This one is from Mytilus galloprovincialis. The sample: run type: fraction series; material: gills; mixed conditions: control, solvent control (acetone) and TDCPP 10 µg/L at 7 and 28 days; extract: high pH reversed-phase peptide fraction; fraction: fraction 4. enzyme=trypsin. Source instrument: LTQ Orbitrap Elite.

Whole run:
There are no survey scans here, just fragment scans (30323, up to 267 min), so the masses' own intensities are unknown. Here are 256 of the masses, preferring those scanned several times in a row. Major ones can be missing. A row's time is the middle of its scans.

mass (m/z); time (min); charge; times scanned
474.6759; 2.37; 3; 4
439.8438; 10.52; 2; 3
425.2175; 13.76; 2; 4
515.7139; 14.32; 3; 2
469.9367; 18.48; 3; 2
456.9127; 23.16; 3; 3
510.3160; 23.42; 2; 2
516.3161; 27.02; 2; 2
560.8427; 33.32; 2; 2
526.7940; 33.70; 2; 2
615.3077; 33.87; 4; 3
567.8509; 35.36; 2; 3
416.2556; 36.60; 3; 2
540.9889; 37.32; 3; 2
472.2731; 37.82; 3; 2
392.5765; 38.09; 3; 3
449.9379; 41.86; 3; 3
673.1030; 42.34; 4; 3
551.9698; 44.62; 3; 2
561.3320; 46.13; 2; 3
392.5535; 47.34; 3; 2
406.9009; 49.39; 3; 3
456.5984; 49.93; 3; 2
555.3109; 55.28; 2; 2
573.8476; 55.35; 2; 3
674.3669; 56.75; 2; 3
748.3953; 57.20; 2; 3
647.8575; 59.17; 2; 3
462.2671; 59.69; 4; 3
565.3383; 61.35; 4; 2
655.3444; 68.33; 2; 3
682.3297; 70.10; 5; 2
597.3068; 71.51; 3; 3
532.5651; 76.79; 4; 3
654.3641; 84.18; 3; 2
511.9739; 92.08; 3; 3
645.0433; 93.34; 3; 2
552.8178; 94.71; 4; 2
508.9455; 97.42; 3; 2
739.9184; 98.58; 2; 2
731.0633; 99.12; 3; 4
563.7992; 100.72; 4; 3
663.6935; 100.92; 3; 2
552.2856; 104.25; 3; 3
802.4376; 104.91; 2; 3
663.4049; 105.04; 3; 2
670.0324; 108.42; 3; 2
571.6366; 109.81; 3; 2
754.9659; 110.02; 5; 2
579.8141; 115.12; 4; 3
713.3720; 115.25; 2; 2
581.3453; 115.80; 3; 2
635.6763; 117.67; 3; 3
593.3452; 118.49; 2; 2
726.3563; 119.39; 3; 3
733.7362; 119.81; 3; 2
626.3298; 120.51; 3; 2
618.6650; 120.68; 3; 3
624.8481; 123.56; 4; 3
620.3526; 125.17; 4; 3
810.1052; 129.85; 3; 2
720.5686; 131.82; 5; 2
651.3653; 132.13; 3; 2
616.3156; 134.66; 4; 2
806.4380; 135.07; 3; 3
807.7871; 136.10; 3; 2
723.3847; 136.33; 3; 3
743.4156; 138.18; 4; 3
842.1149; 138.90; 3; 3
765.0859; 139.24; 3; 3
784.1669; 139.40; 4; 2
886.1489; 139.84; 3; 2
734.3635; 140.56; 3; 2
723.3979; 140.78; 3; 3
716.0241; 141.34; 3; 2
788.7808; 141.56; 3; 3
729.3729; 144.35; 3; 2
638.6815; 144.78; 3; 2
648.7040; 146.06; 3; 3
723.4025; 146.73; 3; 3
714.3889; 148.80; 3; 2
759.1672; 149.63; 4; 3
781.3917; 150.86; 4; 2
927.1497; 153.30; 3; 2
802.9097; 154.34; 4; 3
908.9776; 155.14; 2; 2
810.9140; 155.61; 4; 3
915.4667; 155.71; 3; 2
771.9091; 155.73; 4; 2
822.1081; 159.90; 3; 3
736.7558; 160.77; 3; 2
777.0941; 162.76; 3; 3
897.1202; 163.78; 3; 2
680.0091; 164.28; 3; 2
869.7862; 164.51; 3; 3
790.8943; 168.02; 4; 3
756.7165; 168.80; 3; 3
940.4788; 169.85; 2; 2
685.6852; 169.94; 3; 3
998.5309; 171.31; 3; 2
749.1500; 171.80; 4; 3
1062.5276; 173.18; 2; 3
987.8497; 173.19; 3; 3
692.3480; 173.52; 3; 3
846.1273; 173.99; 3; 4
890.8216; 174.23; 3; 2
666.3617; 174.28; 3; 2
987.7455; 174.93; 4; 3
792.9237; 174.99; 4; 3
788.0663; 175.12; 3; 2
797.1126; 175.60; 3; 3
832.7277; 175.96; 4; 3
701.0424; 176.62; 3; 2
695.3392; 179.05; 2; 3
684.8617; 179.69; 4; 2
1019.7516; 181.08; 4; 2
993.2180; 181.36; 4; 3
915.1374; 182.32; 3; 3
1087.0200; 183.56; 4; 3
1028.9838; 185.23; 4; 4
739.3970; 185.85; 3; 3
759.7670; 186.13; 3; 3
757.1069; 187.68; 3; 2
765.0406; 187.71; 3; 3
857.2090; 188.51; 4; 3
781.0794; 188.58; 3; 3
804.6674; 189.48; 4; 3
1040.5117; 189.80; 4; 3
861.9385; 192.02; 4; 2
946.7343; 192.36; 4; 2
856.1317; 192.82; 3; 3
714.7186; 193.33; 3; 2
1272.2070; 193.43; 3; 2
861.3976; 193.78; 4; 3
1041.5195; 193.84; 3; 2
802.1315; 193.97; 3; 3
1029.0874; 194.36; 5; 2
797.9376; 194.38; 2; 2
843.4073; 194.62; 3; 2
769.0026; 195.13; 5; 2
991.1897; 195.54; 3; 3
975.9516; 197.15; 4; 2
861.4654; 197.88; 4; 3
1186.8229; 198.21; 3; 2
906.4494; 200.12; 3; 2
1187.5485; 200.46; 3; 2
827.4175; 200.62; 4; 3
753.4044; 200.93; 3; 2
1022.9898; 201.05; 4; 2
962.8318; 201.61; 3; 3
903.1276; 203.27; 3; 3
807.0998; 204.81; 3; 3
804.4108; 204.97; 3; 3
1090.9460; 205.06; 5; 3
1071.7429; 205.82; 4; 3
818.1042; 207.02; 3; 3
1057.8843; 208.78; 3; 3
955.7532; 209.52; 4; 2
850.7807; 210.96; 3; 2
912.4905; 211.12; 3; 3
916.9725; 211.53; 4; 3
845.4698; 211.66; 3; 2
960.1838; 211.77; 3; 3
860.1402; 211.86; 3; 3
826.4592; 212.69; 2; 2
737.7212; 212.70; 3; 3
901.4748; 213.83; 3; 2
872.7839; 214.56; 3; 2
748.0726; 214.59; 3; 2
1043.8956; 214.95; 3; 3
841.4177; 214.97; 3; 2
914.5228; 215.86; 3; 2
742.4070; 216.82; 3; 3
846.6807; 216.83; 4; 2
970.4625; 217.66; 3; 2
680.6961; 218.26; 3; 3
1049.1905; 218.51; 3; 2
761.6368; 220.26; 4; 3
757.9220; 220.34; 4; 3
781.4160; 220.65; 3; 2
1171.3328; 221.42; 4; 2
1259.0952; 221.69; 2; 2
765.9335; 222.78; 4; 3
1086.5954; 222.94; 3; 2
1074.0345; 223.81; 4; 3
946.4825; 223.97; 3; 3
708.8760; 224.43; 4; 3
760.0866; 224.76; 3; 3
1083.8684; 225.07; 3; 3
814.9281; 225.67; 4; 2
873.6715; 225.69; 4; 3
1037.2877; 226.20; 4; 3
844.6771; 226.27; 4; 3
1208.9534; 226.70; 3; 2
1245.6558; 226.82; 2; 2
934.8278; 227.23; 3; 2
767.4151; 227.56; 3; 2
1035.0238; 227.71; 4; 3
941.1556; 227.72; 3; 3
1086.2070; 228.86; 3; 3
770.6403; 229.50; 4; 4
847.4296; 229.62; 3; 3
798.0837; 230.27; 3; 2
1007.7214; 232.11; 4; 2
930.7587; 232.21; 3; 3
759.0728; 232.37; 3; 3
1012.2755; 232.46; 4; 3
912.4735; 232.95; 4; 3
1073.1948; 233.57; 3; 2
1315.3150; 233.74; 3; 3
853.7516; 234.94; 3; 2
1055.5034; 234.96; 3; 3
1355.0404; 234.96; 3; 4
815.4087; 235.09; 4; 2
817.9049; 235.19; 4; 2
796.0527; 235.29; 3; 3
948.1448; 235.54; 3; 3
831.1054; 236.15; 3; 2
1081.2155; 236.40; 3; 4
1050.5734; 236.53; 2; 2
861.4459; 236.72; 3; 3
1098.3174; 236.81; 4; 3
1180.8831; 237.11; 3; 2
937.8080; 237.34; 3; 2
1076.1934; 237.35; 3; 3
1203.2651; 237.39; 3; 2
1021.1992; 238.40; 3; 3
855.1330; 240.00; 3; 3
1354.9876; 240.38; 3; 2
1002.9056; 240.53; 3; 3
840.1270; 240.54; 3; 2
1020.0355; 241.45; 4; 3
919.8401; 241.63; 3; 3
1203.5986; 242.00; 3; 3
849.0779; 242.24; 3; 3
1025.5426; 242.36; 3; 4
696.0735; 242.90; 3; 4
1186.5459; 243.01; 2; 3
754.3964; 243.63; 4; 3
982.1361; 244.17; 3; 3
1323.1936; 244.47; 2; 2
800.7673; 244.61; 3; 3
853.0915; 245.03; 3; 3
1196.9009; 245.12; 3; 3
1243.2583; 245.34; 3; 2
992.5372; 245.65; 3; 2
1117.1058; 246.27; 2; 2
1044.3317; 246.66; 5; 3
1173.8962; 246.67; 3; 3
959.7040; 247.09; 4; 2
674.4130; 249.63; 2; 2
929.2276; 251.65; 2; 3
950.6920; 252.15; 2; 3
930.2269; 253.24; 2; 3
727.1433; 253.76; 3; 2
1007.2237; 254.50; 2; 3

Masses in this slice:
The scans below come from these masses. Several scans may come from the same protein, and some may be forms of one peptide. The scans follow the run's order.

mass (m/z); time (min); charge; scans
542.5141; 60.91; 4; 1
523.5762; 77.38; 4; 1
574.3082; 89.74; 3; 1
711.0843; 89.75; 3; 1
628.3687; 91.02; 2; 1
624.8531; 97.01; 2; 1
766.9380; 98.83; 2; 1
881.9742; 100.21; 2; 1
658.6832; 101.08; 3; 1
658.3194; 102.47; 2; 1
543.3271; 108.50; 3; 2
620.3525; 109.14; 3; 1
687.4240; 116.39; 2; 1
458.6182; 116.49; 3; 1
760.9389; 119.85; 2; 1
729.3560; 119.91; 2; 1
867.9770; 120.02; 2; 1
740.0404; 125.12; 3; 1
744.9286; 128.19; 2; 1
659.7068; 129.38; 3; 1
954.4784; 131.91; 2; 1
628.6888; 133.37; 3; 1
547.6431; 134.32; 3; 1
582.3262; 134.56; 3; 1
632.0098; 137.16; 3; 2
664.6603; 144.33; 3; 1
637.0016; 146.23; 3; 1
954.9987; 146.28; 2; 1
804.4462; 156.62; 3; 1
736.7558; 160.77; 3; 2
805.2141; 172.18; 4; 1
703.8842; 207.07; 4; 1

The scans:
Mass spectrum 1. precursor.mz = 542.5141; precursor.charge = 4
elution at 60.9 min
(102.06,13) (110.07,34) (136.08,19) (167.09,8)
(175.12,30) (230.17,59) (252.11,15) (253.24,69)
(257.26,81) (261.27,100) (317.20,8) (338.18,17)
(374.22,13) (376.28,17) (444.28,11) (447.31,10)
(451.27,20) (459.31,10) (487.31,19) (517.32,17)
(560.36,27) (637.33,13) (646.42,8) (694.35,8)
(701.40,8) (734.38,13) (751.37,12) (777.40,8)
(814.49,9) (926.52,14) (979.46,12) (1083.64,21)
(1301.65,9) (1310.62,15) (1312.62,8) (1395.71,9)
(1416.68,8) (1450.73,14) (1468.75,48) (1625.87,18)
Plausible peptides: unidentified

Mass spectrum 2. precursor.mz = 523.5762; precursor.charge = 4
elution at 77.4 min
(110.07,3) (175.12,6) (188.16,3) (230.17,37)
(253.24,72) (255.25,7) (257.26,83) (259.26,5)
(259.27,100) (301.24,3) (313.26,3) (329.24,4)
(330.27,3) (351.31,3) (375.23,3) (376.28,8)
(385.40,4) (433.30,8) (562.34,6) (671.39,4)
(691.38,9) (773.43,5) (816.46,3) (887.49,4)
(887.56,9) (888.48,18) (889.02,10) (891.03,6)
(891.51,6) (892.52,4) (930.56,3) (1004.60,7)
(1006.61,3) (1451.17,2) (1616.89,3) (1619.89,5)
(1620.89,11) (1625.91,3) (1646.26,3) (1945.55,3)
Plausible peptides: {"(+229.16)-VK(+229.16)EDIK(+229.16)EEGK(+229.16)": "high, 90%"}
Peaks accounted for: {"376.28": "y1", "433.30": "y2", "562.34": "y3", "691.38": "y4", "329.24": "b1", "930.56": "b4", "301.24": "a1", "230.17": "tag ion"}

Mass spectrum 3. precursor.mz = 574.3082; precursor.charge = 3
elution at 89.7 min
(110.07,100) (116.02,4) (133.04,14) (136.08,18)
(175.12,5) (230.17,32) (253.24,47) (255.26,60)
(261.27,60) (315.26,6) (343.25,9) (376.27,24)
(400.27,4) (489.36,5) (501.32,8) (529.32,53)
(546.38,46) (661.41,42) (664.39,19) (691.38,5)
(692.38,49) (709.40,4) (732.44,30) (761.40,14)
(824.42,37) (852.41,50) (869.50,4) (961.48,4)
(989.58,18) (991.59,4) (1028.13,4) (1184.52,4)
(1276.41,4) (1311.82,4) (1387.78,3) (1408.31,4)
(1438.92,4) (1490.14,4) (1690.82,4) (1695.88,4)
Plausible peptides: {"(+229.16)-LGEYC(+57.02)HAN(+0.98)GIK(+229.16)": "very high, 99%"}
Peaks accounted for: {"376.27": "y1", "489.36": "y2", "546.38": "y3", "661.41": "y4", "732.44": "y5", "869.50": "y6", "343.25": "b1", "400.27": "b2", "529.32": "b3", "692.38": "b4", "852.41": "b5", "315.26": "a1", "501.32": "a3", "664.39": "a4", "824.42": "a5", "110.07": "imm H", "133.04": "imm C(cam)", "136.08": "imm Y", "230.17": "tag ion"}

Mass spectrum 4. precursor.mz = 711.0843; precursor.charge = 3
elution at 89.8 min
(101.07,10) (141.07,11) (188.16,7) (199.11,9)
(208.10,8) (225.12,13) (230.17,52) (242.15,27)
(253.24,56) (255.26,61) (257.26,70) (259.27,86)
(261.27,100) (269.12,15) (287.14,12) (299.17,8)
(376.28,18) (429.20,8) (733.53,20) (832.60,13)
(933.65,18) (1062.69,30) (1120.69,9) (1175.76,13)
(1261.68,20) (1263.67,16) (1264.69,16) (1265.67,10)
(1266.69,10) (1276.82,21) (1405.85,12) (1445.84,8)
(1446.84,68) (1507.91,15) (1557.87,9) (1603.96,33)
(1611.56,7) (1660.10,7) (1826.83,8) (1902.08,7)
Plausible peptides: {"LQGTQPTETLETVK(+229.16)K(+229.16)": "very high, 99%"}
Peaks accounted for: {"376.28": "y1", "733.53": "y2", "832.60": "y3", "933.65": "y4", "1062.69": "y5", "1175.76": "y6", "1276.82": "y7", "1405.85": "y8", "1603.96": "y10", "242.15": "b2", "299.17": "b3", "225.12": "b2-17", "269.12": "QGT-18 internal", "287.14": "QGT internal", "429.20": "PTET internal", "101.07": "imm Q", "230.17": "tag ion"}

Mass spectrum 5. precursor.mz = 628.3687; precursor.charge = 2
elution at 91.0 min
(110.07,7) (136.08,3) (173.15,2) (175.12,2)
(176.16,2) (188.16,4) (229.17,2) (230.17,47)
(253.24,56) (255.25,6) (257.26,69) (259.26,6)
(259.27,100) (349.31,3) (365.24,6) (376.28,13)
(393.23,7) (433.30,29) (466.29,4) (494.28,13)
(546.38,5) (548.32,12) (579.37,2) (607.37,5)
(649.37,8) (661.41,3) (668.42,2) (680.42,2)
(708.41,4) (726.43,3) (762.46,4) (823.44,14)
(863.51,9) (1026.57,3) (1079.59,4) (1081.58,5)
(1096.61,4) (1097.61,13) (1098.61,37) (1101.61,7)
Plausible peptides: {"(+229.16)-YTLTN(+0.98)GK(+229.16)": "very high, 98%"}
Peaks accounted for: {"376.28": "y1", "433.30": "y2", "548.32": "y3", "649.37": "y4", "762.46": "y5", "863.51": "y6", "393.23": "b1", "494.28": "b2", "607.37": "b3", "708.41": "b4", "823.44": "b5", "365.24": "a1", "466.29": "a2", "579.37": "a3", "136.08": "imm Y", "230.17": "tag ion"}

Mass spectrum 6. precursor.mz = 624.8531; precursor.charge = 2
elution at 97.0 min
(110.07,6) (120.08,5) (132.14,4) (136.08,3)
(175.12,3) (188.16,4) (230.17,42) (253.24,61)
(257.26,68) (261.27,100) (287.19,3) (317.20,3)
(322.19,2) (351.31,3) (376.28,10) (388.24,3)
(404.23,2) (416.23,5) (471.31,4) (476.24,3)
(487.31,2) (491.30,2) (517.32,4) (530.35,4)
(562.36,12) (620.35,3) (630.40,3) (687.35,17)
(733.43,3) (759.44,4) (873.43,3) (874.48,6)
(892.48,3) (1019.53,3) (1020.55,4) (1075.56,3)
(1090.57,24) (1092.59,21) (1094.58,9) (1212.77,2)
Plausible peptides: {"(+229.16)-GEVGDWK(+229.16)": "very low, 25%"}
Peaks accounted for: {"376.28": "y1", "562.36": "y2", "287.19": "b1", "416.23": "b2", "687.35": "b5", "873.43": "b6", "388.24": "a2", "487.31": "a3", "230.17": "tag ion"}

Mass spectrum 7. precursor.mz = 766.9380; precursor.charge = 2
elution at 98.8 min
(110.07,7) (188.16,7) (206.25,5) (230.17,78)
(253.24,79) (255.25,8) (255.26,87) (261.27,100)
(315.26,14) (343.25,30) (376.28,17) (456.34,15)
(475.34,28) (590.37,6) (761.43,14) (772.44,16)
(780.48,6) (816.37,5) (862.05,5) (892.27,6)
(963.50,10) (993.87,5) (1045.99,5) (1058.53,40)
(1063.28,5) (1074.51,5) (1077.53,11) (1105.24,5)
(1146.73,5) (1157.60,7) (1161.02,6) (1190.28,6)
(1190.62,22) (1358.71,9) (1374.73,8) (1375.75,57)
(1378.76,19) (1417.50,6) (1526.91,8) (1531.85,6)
Plausible peptides: {"(+229.16)-LLNSDNGDVK(+229.16)": "very high, 99%"}
Peaks accounted for: {"376.28": "y1", "475.34": "y2", "590.37": "y3", "761.43": "y5", "963.50": "y7", "1077.53": "y8", "1190.62": "y9", "343.25": "b1", "456.34": "b2", "772.44": "b5", "1058.53": "b8", "1157.60": "b9", "315.26": "a1", "230.17": "tag ion"}

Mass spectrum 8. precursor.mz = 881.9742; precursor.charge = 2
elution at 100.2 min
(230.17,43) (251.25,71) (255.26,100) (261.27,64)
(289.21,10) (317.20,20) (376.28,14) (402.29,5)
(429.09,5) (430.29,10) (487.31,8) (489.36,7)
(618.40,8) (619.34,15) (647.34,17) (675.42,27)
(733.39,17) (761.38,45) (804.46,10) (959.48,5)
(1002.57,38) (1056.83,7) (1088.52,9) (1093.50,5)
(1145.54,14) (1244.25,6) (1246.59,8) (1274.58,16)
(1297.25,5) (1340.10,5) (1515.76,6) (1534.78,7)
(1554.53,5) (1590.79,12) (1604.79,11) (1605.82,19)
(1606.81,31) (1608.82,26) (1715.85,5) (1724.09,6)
Plausible peptides: {"(+229.16)-SLGC(+57.02)NPTEGELK(+229.16)": "very high, 99%"}
Peaks accounted for: {"376.28": "y1", "489.36": "y2", "618.40": "y3", "675.42": "y4", "804.46": "y5", "1002.57": "y7", "317.20": "b1", "430.29": "b2", "487.31": "b3", "647.34": "b4", "761.38": "b5", "959.48": "b7", "1088.52": "b8", "1145.54": "b9", "1274.58": "b10", "289.21": "a1", "402.29": "a2", "619.34": "a4", "733.39": "a5", "1246.59": "a10", "230.17": "tag ion"}

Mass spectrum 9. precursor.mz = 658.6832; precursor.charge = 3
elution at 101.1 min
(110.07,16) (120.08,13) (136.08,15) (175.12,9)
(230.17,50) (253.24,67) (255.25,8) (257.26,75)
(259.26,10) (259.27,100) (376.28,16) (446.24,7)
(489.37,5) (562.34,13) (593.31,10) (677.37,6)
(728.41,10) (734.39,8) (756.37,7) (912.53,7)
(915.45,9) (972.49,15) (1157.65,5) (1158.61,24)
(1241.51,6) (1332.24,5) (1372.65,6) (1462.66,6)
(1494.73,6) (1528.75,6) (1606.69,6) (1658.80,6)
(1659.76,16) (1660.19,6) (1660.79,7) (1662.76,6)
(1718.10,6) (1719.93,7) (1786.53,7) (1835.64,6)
Plausible peptides: {"(+229.16)-TDFYTGGLRGDGEK(+229.16)": "very high, 99%"}
Peaks accounted for: {"376.28": "y1", "562.34": "y3", "677.37": "y4", "734.39": "y5", "446.24": "b2", "593.31": "b3", "756.37": "b4", "120.08": "imm F", "136.08": "imm Y", "230.17": "tag ion"}

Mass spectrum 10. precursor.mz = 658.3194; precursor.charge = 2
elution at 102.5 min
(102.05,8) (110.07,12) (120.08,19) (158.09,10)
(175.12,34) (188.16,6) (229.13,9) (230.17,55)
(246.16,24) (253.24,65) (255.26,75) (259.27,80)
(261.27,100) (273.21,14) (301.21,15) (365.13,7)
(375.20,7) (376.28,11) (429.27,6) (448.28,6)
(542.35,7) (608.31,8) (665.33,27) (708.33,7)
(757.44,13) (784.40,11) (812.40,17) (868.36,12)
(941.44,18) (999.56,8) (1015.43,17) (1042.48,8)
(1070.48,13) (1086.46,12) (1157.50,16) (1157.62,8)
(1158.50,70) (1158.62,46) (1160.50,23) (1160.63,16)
Plausible peptides: {"(+229.16)-AFC(+57.02)GFEEAR": "very high, 99%"}
Peaks accounted for: {"175.12": "y1", "246.16": "y2", "375.20": "y3", "708.33": "y6", "868.36": "y7", "1015.43": "y8", "301.21": "b1", "448.28": "b2", "608.31": "b3", "665.33": "b4", "812.40": "b5", "941.44": "b6", "1070.48": "b7", "158.09": "y1-17", "229.13": "y2-17", "273.21": "a1", "784.40": "a5", "1042.48": "a7", "365.13": "FC(+57.02)G internal", "102.05": "imm E", "120.08": "imm F", "230.17": "tag ion"}

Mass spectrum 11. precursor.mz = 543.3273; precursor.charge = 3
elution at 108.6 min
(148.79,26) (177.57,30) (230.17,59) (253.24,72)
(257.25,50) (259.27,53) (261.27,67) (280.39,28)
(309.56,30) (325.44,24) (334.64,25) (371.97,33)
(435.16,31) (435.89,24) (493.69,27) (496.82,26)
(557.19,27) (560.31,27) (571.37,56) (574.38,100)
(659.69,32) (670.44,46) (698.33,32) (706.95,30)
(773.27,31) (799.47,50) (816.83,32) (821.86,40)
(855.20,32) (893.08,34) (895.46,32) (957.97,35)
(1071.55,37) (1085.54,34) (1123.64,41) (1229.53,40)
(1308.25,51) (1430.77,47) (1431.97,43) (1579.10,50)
Plausible peptides: {"(+229.16)-ELVVEGTPPTK(+229.16)": "high, 90%"}
Peaks accounted for: {"574.38": "y3", "571.37": "b3", "670.44": "b4", "799.47": "b5", "230.17": "tag ion"}

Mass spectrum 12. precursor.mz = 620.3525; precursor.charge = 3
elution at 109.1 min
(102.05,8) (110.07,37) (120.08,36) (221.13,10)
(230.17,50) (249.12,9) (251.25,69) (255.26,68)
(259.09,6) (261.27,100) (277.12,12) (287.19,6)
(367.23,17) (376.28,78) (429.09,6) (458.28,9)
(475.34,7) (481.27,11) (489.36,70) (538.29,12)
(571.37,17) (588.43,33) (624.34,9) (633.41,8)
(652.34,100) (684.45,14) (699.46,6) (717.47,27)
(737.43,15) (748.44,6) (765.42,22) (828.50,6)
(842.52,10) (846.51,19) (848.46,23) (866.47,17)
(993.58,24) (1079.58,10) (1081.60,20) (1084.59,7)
Plausible peptides: {"(+229.16)-HNGNITFEEVIK(+229.16)": "very high, 99%"}
Peaks accounted for: {"376.28": "y1", "489.36": "y2", "588.43": "y3", "717.47": "y4", "846.51": "y5", "993.58": "y6", "367.23": "b1", "481.27": "b2", "538.29": "b3", "652.34": "b4", "765.42": "b5", "866.47": "b6", "699.46": "y4-18", "828.50": "y5-18", "848.46": "b6-18", "624.34": "a4", "737.43": "a5", "221.13": "TF-28 internal", "249.12": "TF internal", "259.09": "EE internal", "277.12": "FE internal", "102.05": "imm E", "110.07": "imm H", "120.08": "imm F", "230.17": "tag ion"}
Further peaks fit a co-eluting peptide: (+229.16)-DLLLTGHEDGTVK(+229.16), charge 3, m/z 619.36; its peaks: b2 458.28, y2 475.34, b3 571.37, y4 633.41, b4 684.45, y5 748.44, b6 842.52

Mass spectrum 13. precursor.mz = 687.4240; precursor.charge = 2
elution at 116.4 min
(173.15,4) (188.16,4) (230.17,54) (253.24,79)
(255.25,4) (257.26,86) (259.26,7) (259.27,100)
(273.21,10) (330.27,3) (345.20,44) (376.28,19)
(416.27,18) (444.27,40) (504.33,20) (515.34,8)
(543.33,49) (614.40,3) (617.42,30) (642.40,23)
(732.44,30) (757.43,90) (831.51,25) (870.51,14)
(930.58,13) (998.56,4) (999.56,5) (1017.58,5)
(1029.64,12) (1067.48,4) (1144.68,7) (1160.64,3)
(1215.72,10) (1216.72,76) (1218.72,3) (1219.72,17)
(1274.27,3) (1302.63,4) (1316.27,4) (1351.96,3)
Plausible peptides: {"(+229.16)-DVVVDIQK(+229.16)": "very high, 99%"}
Peaks accounted for: {"376.28": "y1", "504.33": "y2", "617.42": "y3", "732.44": "y4", "831.51": "y5", "930.58": "y6", "1029.64": "y7", "345.20": "b1", "444.27": "b2", "543.33": "b3", "642.40": "b4", "757.43": "b5", "870.51": "b6", "416.27": "a2", "614.40": "a4", "230.17": "tag ion"}

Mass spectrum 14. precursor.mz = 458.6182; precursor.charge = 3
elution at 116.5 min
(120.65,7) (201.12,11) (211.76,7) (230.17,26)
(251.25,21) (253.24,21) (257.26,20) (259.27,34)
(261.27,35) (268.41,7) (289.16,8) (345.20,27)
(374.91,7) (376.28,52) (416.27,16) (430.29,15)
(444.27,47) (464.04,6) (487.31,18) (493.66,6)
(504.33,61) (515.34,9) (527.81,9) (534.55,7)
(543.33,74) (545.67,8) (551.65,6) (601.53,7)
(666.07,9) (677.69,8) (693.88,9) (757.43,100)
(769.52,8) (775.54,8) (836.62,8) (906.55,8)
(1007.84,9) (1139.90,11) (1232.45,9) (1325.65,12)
Same neutral mass as scan 13, at another charge and at about the same time. Recurring here: that scan's b1, b2, b3, b5, y1 and y2.
Plausible peptides: {"(+229.16)-DVVVDIQK(+229.16)": "very high, 99%"}
Peaks accounted for: {"376.28": "y1", "504.33": "y2", "345.20": "b1", "444.27": "b2", "543.33": "b3", "757.43": "b5", "487.31": "y2-17", "416.27": "a2", "230.17": "tag ion"}

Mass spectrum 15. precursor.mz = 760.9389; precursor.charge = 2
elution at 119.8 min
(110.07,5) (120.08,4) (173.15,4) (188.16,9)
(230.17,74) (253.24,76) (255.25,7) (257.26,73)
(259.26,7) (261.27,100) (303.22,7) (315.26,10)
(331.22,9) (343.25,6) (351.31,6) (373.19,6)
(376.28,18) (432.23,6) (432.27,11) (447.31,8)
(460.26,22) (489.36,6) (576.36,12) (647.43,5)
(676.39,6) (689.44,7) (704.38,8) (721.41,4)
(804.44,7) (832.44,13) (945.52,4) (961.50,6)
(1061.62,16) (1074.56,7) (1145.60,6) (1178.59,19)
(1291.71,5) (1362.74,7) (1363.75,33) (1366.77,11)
Plausible peptides: {"(+229.16)-TEPFQLEAK(+229.16)": "very high, 99%"}
Peaks accounted for: {"376.28": "y1", "447.31": "y2", "576.36": "y3", "689.44": "y4", "1061.62": "y7", "331.22": "b1", "460.26": "b2", "704.38": "b4", "832.44": "b5", "945.52": "b6", "1074.56": "b7", "1145.60": "b8", "303.22": "a1", "432.27": "a2", "676.39": "a4", "804.44": "a5", "373.19": "PFQ internal", "120.08": "imm F", "230.17": "tag ion"}

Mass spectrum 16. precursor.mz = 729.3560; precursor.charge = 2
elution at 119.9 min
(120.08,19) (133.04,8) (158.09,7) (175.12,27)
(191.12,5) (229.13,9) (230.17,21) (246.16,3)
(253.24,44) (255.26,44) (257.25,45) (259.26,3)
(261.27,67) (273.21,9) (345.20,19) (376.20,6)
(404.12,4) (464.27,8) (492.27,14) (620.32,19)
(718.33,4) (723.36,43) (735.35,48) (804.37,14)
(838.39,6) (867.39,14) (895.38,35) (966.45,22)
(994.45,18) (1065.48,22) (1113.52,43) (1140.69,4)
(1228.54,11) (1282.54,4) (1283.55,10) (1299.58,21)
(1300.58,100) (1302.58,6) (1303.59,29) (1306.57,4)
Plausible peptides: {"(+229.16)-DFQDC(+57.02)VAFAR": "very high, 99%"}
Peaks accounted for: {"175.12": "y1", "246.16": "y2", "464.27": "y4", "723.36": "y6", "838.39": "y7", "966.45": "y8", "1113.52": "y9", "345.20": "b1", "492.27": "b2", "620.32": "b3", "735.35": "b4", "895.38": "b5", "994.45": "b6", "1065.48": "b7", "158.09": "y1-17", "229.13": "y2-17", "376.20": "y3-17", "718.33": "b4-17", "867.39": "a5", "404.12": "QDC(+57.02) internal", "120.08": "imm F", "133.04": "imm C(cam)", "230.17": "tag ion"}

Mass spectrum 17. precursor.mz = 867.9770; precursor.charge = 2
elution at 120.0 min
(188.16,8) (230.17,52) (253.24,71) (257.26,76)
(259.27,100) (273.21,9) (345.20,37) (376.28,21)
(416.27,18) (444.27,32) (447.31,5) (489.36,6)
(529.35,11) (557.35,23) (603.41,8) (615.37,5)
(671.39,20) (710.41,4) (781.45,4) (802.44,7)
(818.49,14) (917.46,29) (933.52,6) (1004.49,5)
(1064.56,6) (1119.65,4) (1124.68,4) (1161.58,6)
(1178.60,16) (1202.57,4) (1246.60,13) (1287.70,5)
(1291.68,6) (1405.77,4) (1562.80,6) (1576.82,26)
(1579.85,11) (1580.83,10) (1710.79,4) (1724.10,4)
Plausible peptides: {"(+229.16)-DVINMDSQNLK(+229.16)": "very high, 99%"}
Peaks accounted for: {"376.28": "y1", "489.36": "y2", "603.41": "y3", "818.49": "y5", "933.52": "y6", "1064.56": "y7", "1178.60": "y8", "1291.68": "y9", "345.20": "b1", "444.27": "b2", "557.35": "b3", "671.39": "b4", "802.44": "b5", "917.46": "b6", "1004.49": "b7", "1246.60": "b9", "1161.58": "y8-17", "416.27": "a2", "529.35": "a3", "230.17": "tag ion"}

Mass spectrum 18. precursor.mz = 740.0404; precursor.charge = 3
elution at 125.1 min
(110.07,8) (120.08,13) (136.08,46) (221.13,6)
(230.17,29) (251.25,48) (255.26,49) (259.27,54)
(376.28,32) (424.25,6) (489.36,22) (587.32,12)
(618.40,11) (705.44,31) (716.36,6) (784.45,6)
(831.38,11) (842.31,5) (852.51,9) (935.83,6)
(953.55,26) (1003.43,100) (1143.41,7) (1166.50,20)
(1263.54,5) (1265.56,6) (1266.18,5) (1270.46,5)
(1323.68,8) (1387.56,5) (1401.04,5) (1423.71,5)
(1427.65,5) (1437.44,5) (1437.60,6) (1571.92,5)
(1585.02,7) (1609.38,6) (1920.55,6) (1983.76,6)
Plausible peptides: {"(+229.16)-HGYEDGDYVTFSEIK(+229.16)": "very high, 99%"}
Peaks accounted for: {"376.28": "y1", "489.36": "y2", "618.40": "y3", "705.44": "y4", "852.51": "y5", "953.55": "y6", "424.25": "b2", "587.32": "b3", "716.36": "b4", "831.38": "b5", "1003.43": "b7", "1166.50": "b8", "1265.56": "b9", "110.07": "imm H", "120.08": "imm F", "136.08": "imm Y", "230.17": "tag ion"}

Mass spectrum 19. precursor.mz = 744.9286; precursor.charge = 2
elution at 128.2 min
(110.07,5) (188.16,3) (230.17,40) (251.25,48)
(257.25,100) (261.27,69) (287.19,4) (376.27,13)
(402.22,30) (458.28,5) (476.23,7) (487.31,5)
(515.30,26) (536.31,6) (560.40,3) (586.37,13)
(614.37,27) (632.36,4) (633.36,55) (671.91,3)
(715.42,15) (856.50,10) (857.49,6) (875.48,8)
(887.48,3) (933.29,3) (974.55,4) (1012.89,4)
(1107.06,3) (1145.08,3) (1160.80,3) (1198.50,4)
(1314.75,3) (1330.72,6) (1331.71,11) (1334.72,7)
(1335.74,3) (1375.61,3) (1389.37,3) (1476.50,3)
Plausible peptides: {"(+229.16)-GDLVELPC(+57.02)K(+229.16)": "very high, 99%"}
Peaks accounted for: {"376.27": "y1", "536.31": "y2", "633.36": "y3", "875.48": "y5", "974.55": "y6", "287.19": "b1", "402.22": "b2", "515.30": "b3", "614.37": "b4", "856.50": "b6", "487.31": "a3", "586.37": "a4", "230.17": "tag ion"}

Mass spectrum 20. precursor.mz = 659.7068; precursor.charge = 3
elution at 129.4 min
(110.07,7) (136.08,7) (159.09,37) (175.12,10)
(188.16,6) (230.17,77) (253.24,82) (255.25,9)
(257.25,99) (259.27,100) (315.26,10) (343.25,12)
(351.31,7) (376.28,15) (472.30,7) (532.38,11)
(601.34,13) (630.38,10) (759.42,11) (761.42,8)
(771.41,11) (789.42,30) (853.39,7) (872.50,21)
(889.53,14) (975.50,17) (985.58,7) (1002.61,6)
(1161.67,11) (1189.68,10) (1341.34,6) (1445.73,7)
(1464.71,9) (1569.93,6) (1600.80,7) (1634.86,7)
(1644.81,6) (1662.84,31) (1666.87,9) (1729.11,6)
Plausible peptides: {"(+229.16)-IEESTWIIEDRK(+229.16)": "very high, 99%"}
Peaks accounted for: {"376.28": "y1", "532.38": "y2", "889.53": "y5", "1002.61": "y6", "1634.86": "y11", "343.25": "b1", "472.30": "b2", "601.34": "b3", "789.42": "b5", "975.50": "b6", "1445.73": "b10", "630.38": "y3-17", "759.42": "y4-17", "872.50": "y5-17", "985.58": "y6-17", "771.41": "b5-18", "315.26": "a1", "761.42": "a5", "159.09": "imm W", "230.17": "tag ion"}

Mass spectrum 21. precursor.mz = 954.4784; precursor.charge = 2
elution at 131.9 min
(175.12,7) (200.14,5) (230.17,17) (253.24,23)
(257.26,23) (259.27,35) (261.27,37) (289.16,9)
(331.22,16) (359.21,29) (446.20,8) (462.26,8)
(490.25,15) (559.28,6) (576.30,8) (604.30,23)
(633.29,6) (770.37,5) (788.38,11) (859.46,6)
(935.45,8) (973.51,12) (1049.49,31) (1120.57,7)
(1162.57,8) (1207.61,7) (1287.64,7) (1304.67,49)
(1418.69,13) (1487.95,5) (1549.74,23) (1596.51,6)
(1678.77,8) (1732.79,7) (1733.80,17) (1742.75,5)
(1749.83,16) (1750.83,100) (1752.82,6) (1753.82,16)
Plausible peptides: {"(+229.16)-EMNPSFNIISQENR": "very high, 99%"}
Peaks accounted for: {"175.12": "y1", "289.16": "y2", "633.29": "y5", "859.46": "y7", "973.51": "y8", "1120.57": "y9", "1207.61": "y10", "1304.67": "y11", "1418.69": "y12", "1549.74": "y13", "359.21": "b1", "490.25": "b2", "604.30": "b3", "788.38": "b5", "935.45": "b6", "1049.49": "b7", "1162.57": "b8", "1287.64": "y11-17", "770.37": "b5-18", "331.22": "a1", "462.26": "a2", "576.30": "a3", "446.20": "NPSF internal", "230.17": "tag ion"}

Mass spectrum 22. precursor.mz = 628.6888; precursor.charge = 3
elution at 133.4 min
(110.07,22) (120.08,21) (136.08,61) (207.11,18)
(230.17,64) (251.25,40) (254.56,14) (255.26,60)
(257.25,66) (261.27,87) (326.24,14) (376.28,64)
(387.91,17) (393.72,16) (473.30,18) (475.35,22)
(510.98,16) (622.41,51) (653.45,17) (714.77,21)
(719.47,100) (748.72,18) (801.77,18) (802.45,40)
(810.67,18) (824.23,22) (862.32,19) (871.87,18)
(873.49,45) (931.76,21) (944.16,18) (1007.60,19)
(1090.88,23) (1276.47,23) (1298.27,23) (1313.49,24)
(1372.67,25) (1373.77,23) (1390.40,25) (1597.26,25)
Plausible peptides: {"DK(+229.16)LSEAYEPFVK(+229.16)": "very high, 99%"}
Peaks accounted for: {"376.28": "y1", "475.35": "y2", "622.41": "y3", "719.47": "y4", "473.30": "b2", "802.45": "b5", "873.49": "b6", "120.08": "imm F", "136.08": "imm Y", "230.17": "tag ion"}

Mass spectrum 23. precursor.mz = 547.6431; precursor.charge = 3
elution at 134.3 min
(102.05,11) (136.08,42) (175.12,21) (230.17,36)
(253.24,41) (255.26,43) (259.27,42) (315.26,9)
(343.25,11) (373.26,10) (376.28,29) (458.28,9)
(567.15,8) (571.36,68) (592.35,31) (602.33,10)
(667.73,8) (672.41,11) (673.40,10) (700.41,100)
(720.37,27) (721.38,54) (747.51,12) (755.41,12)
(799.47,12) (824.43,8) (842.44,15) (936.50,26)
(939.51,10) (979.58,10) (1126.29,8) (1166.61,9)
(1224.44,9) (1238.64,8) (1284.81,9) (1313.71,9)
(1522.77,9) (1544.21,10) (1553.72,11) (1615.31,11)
Plausible peptides: {"(+229.16)-LLDEVSYSEK(+229.16)": "very high, 99%"}
Peaks accounted for: {"376.28": "y1", "592.35": "y3", "755.41": "y4", "842.44": "y5", "343.25": "b1", "571.36": "b3", "700.41": "b4", "799.47": "b5", "824.43": "y5-18", "315.26": "a1", "672.41": "a4", "102.05": "imm E", "136.08": "imm Y", "230.17": "tag ion"}

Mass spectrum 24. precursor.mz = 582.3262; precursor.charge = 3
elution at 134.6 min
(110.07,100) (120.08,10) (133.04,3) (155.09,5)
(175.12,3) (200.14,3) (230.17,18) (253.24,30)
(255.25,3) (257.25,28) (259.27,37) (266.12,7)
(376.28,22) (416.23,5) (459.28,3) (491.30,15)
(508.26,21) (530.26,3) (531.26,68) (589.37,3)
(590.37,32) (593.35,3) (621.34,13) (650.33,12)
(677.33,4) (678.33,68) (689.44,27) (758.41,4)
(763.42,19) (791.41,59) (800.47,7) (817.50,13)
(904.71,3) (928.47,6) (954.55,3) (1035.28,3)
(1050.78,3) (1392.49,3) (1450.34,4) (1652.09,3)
Plausible peptides: {"(+229.16)-ADDFIHQVVDK(+229.16)": "very high, 99%"}
Peaks accounted for: {"376.28": "y1", "491.30": "y2", "590.37": "y3", "689.44": "y4", "817.50": "y5", "954.55": "y6", "416.23": "b2", "531.26": "b3", "678.33": "b4", "791.41": "b5", "928.47": "b6", "800.47": "y5-17", "650.33": "a4", "763.42": "a5", "266.12": "HQ internal", "110.07": "imm H", "120.08": "imm F", "230.17": "tag ion"}

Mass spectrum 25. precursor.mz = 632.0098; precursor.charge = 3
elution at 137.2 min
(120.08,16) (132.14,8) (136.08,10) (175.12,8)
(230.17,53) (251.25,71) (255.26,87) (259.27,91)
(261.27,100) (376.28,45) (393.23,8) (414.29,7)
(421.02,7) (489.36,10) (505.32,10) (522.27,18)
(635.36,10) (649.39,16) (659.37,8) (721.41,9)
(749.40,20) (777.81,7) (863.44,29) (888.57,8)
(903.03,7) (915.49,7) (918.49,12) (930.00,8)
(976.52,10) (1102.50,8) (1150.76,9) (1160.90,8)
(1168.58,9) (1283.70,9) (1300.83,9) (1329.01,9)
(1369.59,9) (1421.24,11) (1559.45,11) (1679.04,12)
Plausible peptides: {"(+229.16)-YELNNLGPDC(+57.02)IK(+229.16)": "very high, 99%"}
Peaks accounted for: {"376.28": "y1", "489.36": "y2", "649.39": "y3", "918.49": "y6", "393.23": "b1", "522.27": "b2", "635.36": "b3", "749.40": "b4", "863.44": "b5", "976.52": "b6", "136.08": "imm Y", "230.17": "tag ion"}

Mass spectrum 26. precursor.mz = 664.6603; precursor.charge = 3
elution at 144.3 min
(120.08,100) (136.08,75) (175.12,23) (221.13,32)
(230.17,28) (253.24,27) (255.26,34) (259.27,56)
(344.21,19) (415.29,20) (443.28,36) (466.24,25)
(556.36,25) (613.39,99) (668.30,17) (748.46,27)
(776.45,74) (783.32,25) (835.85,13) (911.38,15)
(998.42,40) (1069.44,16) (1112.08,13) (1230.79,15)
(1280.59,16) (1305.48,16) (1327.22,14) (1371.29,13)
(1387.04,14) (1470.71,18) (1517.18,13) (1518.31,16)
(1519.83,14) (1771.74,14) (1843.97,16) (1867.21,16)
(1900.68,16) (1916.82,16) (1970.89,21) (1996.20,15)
Plausible peptides: {"(+229.16)-NVIGYFASQDSDQYR": "very high, 99%"}
Peaks accounted for: {"175.12": "y1", "466.24": "y3", "668.30": "y5", "783.32": "y6", "911.38": "y7", "998.42": "y8", "1069.44": "y9", "344.21": "b1", "443.28": "b2", "556.36": "b3", "613.39": "b4", "776.45": "b5", "415.29": "a2", "748.46": "a5", "120.08": "imm F", "136.08": "imm Y", "230.17": "tag ion"}

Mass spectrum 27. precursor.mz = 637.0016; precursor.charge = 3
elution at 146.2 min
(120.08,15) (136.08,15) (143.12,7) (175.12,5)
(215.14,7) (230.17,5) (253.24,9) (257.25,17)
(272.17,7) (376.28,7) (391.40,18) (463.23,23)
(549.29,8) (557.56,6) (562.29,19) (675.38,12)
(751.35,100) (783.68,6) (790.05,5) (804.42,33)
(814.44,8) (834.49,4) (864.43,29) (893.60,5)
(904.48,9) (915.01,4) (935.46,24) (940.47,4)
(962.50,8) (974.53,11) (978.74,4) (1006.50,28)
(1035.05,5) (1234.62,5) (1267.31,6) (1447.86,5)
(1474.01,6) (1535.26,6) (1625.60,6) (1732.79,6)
Plausible peptides: {"(+229.16)-MSTSDLAAVEIVGGSSR": "very high, 99%"}
Peaks accounted for: {"175.12": "y1", "463.23": "y5", "562.29": "y6", "675.38": "y7", "804.42": "y8", "974.53": "y10", "549.29": "b3", "751.35": "b5", "864.43": "b6", "935.46": "b7", "1006.50": "b8", "1234.62": "b10", "230.17": "tag ion"}

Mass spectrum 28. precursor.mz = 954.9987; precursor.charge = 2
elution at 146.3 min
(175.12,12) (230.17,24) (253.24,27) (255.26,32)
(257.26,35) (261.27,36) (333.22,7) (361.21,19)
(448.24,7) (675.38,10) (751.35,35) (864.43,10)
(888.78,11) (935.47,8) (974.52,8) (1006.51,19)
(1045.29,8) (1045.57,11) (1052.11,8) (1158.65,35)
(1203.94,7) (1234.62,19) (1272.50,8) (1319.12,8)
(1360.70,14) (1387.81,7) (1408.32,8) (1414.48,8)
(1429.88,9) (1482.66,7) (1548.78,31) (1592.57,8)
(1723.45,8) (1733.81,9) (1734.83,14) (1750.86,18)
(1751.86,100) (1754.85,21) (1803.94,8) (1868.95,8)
Same neutral mass as scan 27, in a different charge state and at about the same time. Recurring here: scan 27's b5, b6, b7, b8, b10, y1, y7 and y10.
Plausible peptides: {"(+229.16)-MSTSDLAAVEIVGGSSR": "very high, 99%"}
Peaks accounted for: {"175.12": "y1", "675.38": "y7", "974.52": "y10", "1045.57": "y11", "1158.65": "y12", "1360.70": "y14", "1548.78": "y16", "361.21": "b1", "448.24": "b2", "751.35": "b5", "864.43": "b6", "935.47": "b7", "1006.51": "b8", "1234.62": "b10", "333.22": "a1", "230.17": "tag ion"}

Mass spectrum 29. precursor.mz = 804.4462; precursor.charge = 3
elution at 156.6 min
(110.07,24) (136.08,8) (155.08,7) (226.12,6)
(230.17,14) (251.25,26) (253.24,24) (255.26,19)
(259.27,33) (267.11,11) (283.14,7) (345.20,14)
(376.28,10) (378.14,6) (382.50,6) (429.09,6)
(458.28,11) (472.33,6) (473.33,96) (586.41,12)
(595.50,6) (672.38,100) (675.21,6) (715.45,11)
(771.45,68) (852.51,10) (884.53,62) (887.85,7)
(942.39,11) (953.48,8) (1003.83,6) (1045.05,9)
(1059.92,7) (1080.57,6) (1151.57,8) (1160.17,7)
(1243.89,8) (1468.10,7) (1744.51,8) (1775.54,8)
Plausible peptides: {"(+229.16)-DIVDVLPGAGTYEHEIPK(+229.16)": "very high, 99%"}
Peaks accounted for: {"376.28": "y1", "473.33": "y2", "586.41": "y3", "715.45": "y4", "852.51": "y5", "345.20": "b1", "458.28": "b2", "672.38": "b4", "771.45": "b5", "884.53": "b6", "155.08": "PG internal", "226.12": "PGA internal", "267.11": "EH internal", "283.14": "PGAG internal", "110.07": "imm H", "136.08": "imm Y", "230.17": "tag ion"}

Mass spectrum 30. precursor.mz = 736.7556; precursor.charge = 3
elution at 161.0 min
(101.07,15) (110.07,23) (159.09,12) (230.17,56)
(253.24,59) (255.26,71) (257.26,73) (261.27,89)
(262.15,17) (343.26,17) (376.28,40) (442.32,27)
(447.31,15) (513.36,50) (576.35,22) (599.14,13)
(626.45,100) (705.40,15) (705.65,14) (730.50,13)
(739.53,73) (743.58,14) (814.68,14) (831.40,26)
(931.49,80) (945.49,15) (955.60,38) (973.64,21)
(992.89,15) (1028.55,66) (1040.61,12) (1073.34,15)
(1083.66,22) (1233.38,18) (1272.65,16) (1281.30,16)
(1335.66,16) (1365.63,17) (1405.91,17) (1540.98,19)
Plausible peptides: {"(+229.16)-LVALITDQPPPEEEAK(+229.16)": "very high, 99%"}
Peaks accounted for: {"376.28": "y1", "447.31": "y2", "576.35": "y3", "705.40": "y4", "931.49": "y6", "1028.55": "y7", "343.26": "b1", "442.32": "b2", "513.36": "b3", "626.45": "b4", "739.53": "b5", "955.60": "b7", "1083.66": "b8", "101.07": "imm Q", "230.17": "tag ion"}

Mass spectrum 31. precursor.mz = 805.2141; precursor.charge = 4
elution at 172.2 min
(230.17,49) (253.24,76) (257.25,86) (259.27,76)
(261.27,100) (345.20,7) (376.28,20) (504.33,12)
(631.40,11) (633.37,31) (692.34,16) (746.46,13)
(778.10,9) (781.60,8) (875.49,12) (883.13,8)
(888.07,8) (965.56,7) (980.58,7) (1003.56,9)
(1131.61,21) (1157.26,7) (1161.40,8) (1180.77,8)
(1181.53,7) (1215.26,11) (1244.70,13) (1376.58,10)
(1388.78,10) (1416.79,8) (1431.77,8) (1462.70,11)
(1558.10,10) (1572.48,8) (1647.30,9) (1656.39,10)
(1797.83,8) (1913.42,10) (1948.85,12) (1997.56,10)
Plausible peptides: {"(+229.16)-IK(+229.16)EITDEEAEK(+229.16)IQQEIEQK(+229.16)": "very high, 99%"}
Peaks accounted for: {"376.28": "y1", "504.33": "y2", "633.37": "y3", "746.46": "y4", "875.49": "y5", "1003.56": "y6", "1131.61": "y7", "1244.70": "y8", "1416.79": "b8", "230.17": "tag ion"}

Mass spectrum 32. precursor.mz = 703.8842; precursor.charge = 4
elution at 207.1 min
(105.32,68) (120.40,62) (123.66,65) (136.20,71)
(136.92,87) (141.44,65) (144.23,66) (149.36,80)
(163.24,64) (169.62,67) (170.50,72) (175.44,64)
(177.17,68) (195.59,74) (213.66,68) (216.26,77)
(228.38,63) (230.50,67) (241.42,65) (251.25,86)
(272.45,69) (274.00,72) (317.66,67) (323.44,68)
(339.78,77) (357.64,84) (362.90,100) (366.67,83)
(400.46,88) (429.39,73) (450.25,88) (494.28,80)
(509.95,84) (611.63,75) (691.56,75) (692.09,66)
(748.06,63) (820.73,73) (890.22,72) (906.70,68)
Plausible peptides: no reliable match

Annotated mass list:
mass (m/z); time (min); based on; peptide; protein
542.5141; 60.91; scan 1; unknown; -
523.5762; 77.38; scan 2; (+229.16)-VK(+229.16)EDIK(+229.16)EEGK(+229.16); Endoplasmic reticulum resident protein 44 (A0A8B6H228)
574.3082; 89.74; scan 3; (+229.16)-LGEYC(+57.02)HAN(+0.98)GIK(+229.16); E1 ubiquitin-activating enzyme (A0A8B6GA99)
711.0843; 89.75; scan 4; LQGTQPTETLETVK(+229.16)K(+229.16); E1 ubiquitin-activating enzyme (A0A8B6GA99)
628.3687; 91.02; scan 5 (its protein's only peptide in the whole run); (+229.16)-YTLTN(+0.98)GK(+229.16); Contactin 1 (A0A8B6E9I2) (rests on one peptide)
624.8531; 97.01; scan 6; (+229.16)-GEVGDWK(+229.16) (only a guess); Sulfotransferase domain-containing protein (A0A8B6HGU1), if the peptide is right
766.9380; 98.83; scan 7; (+229.16)-LLNSDNGDVK(+229.16); EDR1/CTR1/ARMC3-like peptidase-like domain-containing protein (A0A8B6FWK6)
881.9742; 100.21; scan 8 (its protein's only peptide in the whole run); (+229.16)-SLGC(+57.02)NPTEGELK(+229.16); Calmodulin (A0A8B6GK23) (rests on one peptide)
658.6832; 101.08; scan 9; (+229.16)-TDFYTGGLRGDGEK(+229.16); Nuclear migration protein nudC (A0A8B6GXZ3)
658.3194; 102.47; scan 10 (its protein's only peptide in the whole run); (+229.16)-AFC(+57.02)GFEEAR; phosphatidylinositol-3,4,5-trisphosphate 5-phosphatase (A0A8B6HDW2) (rests on one peptide)
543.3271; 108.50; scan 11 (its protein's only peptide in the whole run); (+229.16)-ELVVEGTPPTK(+229.16); SCP domain-containing protein (A0A8B6EJQ6) (rests on one peptide)
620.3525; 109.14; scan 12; (+229.16)-HNGNITFEEVIK(+229.16); Large ribosomal subunit protein uL11 (A0A8B6CEW5)
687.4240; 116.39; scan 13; (+229.16)-DVVVDIQK(+229.16); Nuclear migration protein nudC (A0A8B6GXZ3)
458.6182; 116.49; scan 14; (+229.16)-DVVVDIQK(+229.16); Nuclear migration protein nudC (A0A8B6GXZ3)
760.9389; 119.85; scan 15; (+229.16)-TEPFQLEAK(+229.16); Heat shock 70kDa protein 4 (A0A8B6HQH7)
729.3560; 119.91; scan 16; (+229.16)-DFQDC(+57.02)VAFAR; E1 ubiquitin-activating enzyme (A0A8B6GA99)
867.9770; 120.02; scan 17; (+229.16)-DVINMDSQNLK(+229.16); Endoplasmic reticulum resident protein 44 (A0A8B6H228)
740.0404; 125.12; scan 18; (+229.16)-HGYEDGDYVTFSEIK(+229.16); E1 ubiquitin-activating enzyme (A0A8B6GA99)
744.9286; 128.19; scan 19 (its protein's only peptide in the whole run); (+229.16)-GDLVELPC(+57.02)K(+229.16); EF-hand domain-containing protein (A0A8B6HUJ9) (rests on one peptide)
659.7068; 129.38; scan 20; (+229.16)-IEESTWIIEDRK(+229.16); Nuclear migration protein nudC (A0A8B6GXZ3)
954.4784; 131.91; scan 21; (+229.16)-EMNPSFNIISQENR; E1 ubiquitin-activating enzyme (A0A8B6GA99)
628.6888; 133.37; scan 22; DK(+229.16)LSEAYEPFVK(+229.16); Heat shock 70kDa protein 4 (A0A8B6HQH7)
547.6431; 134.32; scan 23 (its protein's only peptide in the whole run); (+229.16)-LLDEVSYSEK(+229.16); Poly [ADP-ribose] polymerase (A0A8B6H7E1) (rests on one peptide)
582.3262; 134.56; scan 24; (+229.16)-ADDFIHQVVDK(+229.16); Sulfotransferase domain-containing protein (A0A8B6HGU1)
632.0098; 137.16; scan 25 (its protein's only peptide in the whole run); (+229.16)-YELNNLGPDC(+57.02)IK(+229.16); Sodium/potassium-transporting ATPase subunit beta (A0A8B6F795) (rests on one peptide)
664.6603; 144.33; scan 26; (+229.16)-NVIGYFASQDSDQYR; Endoplasmic reticulum resident protein 44 (A0A8B6H228)
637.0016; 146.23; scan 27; (+229.16)-MSTSDLAAVEIVGGSSR; Heat shock 70kDa protein 4 (A0A8B6HQH7)
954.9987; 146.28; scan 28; (+229.16)-MSTSDLAAVEIVGGSSR; Heat shock 70kDa protein 4 (A0A8B6HQH7)
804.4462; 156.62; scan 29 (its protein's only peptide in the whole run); (+229.16)-DIVDVLPGAGTYEHEIPK(+229.16); Protein pitchfork (A0A8B6C3X9) (rests on one peptide)
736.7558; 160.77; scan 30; (+229.16)-LVALITDQPPPEEEAK(+229.16); EDR1/CTR1/ARMC3-like peptidase-like domain-containing protein (A0A8B6FWK6)
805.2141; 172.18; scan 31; (+229.16)-IK(+229.16)EITDEEAEK(+229.16)IQQEIEQK(+229.16); Nuclear migration protein nudC (A0A8B6GXZ3)
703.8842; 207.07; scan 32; unknown; -

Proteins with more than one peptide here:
- Scans 2, 17 and 26: 3 peptides of Endoplasmic reticulum resident protein 44 (MGAL_10B003642, A0A8B6H228). These scans cover residues 29-39, 74-83 and 161-175 of its 426 residues.
- Scans 3, 4, 16, 18 and 21: 5 peptides of E1 ubiquitin-activating enzyme (MGAL_10B049942, A0A8B6GA99). These scans cover residues 179-189, 220-234, 517-530, 658-672 and 681-690 of its 1039 residues.
- Scans 7 and 30: 2 peptides of EDR1/CTR1/ARMC3-like peptidase-like domain-containing protein (MGAL_10B053277, A0A8B6FWK6). These scans cover residues 265-280 and 407-416 of its 887 residues.
- Scans 9, 13, 14, 20 and 31: 4 peptides of Nuclear migration protein nudC (MGAL_10B074680, A0A8B6GXZ3). These scans cover residues 37-50, 105-123, 199-206 and 230-241 of its 333 residues.
- Scans 15, 22, 27 and 28: 3 peptides of Heat shock 70kDa protein 4 (MGAL_10B001456, A0A8B6HQH7). These scans cover residues 331-347, 437-445 and 639-650 of its 652 residues.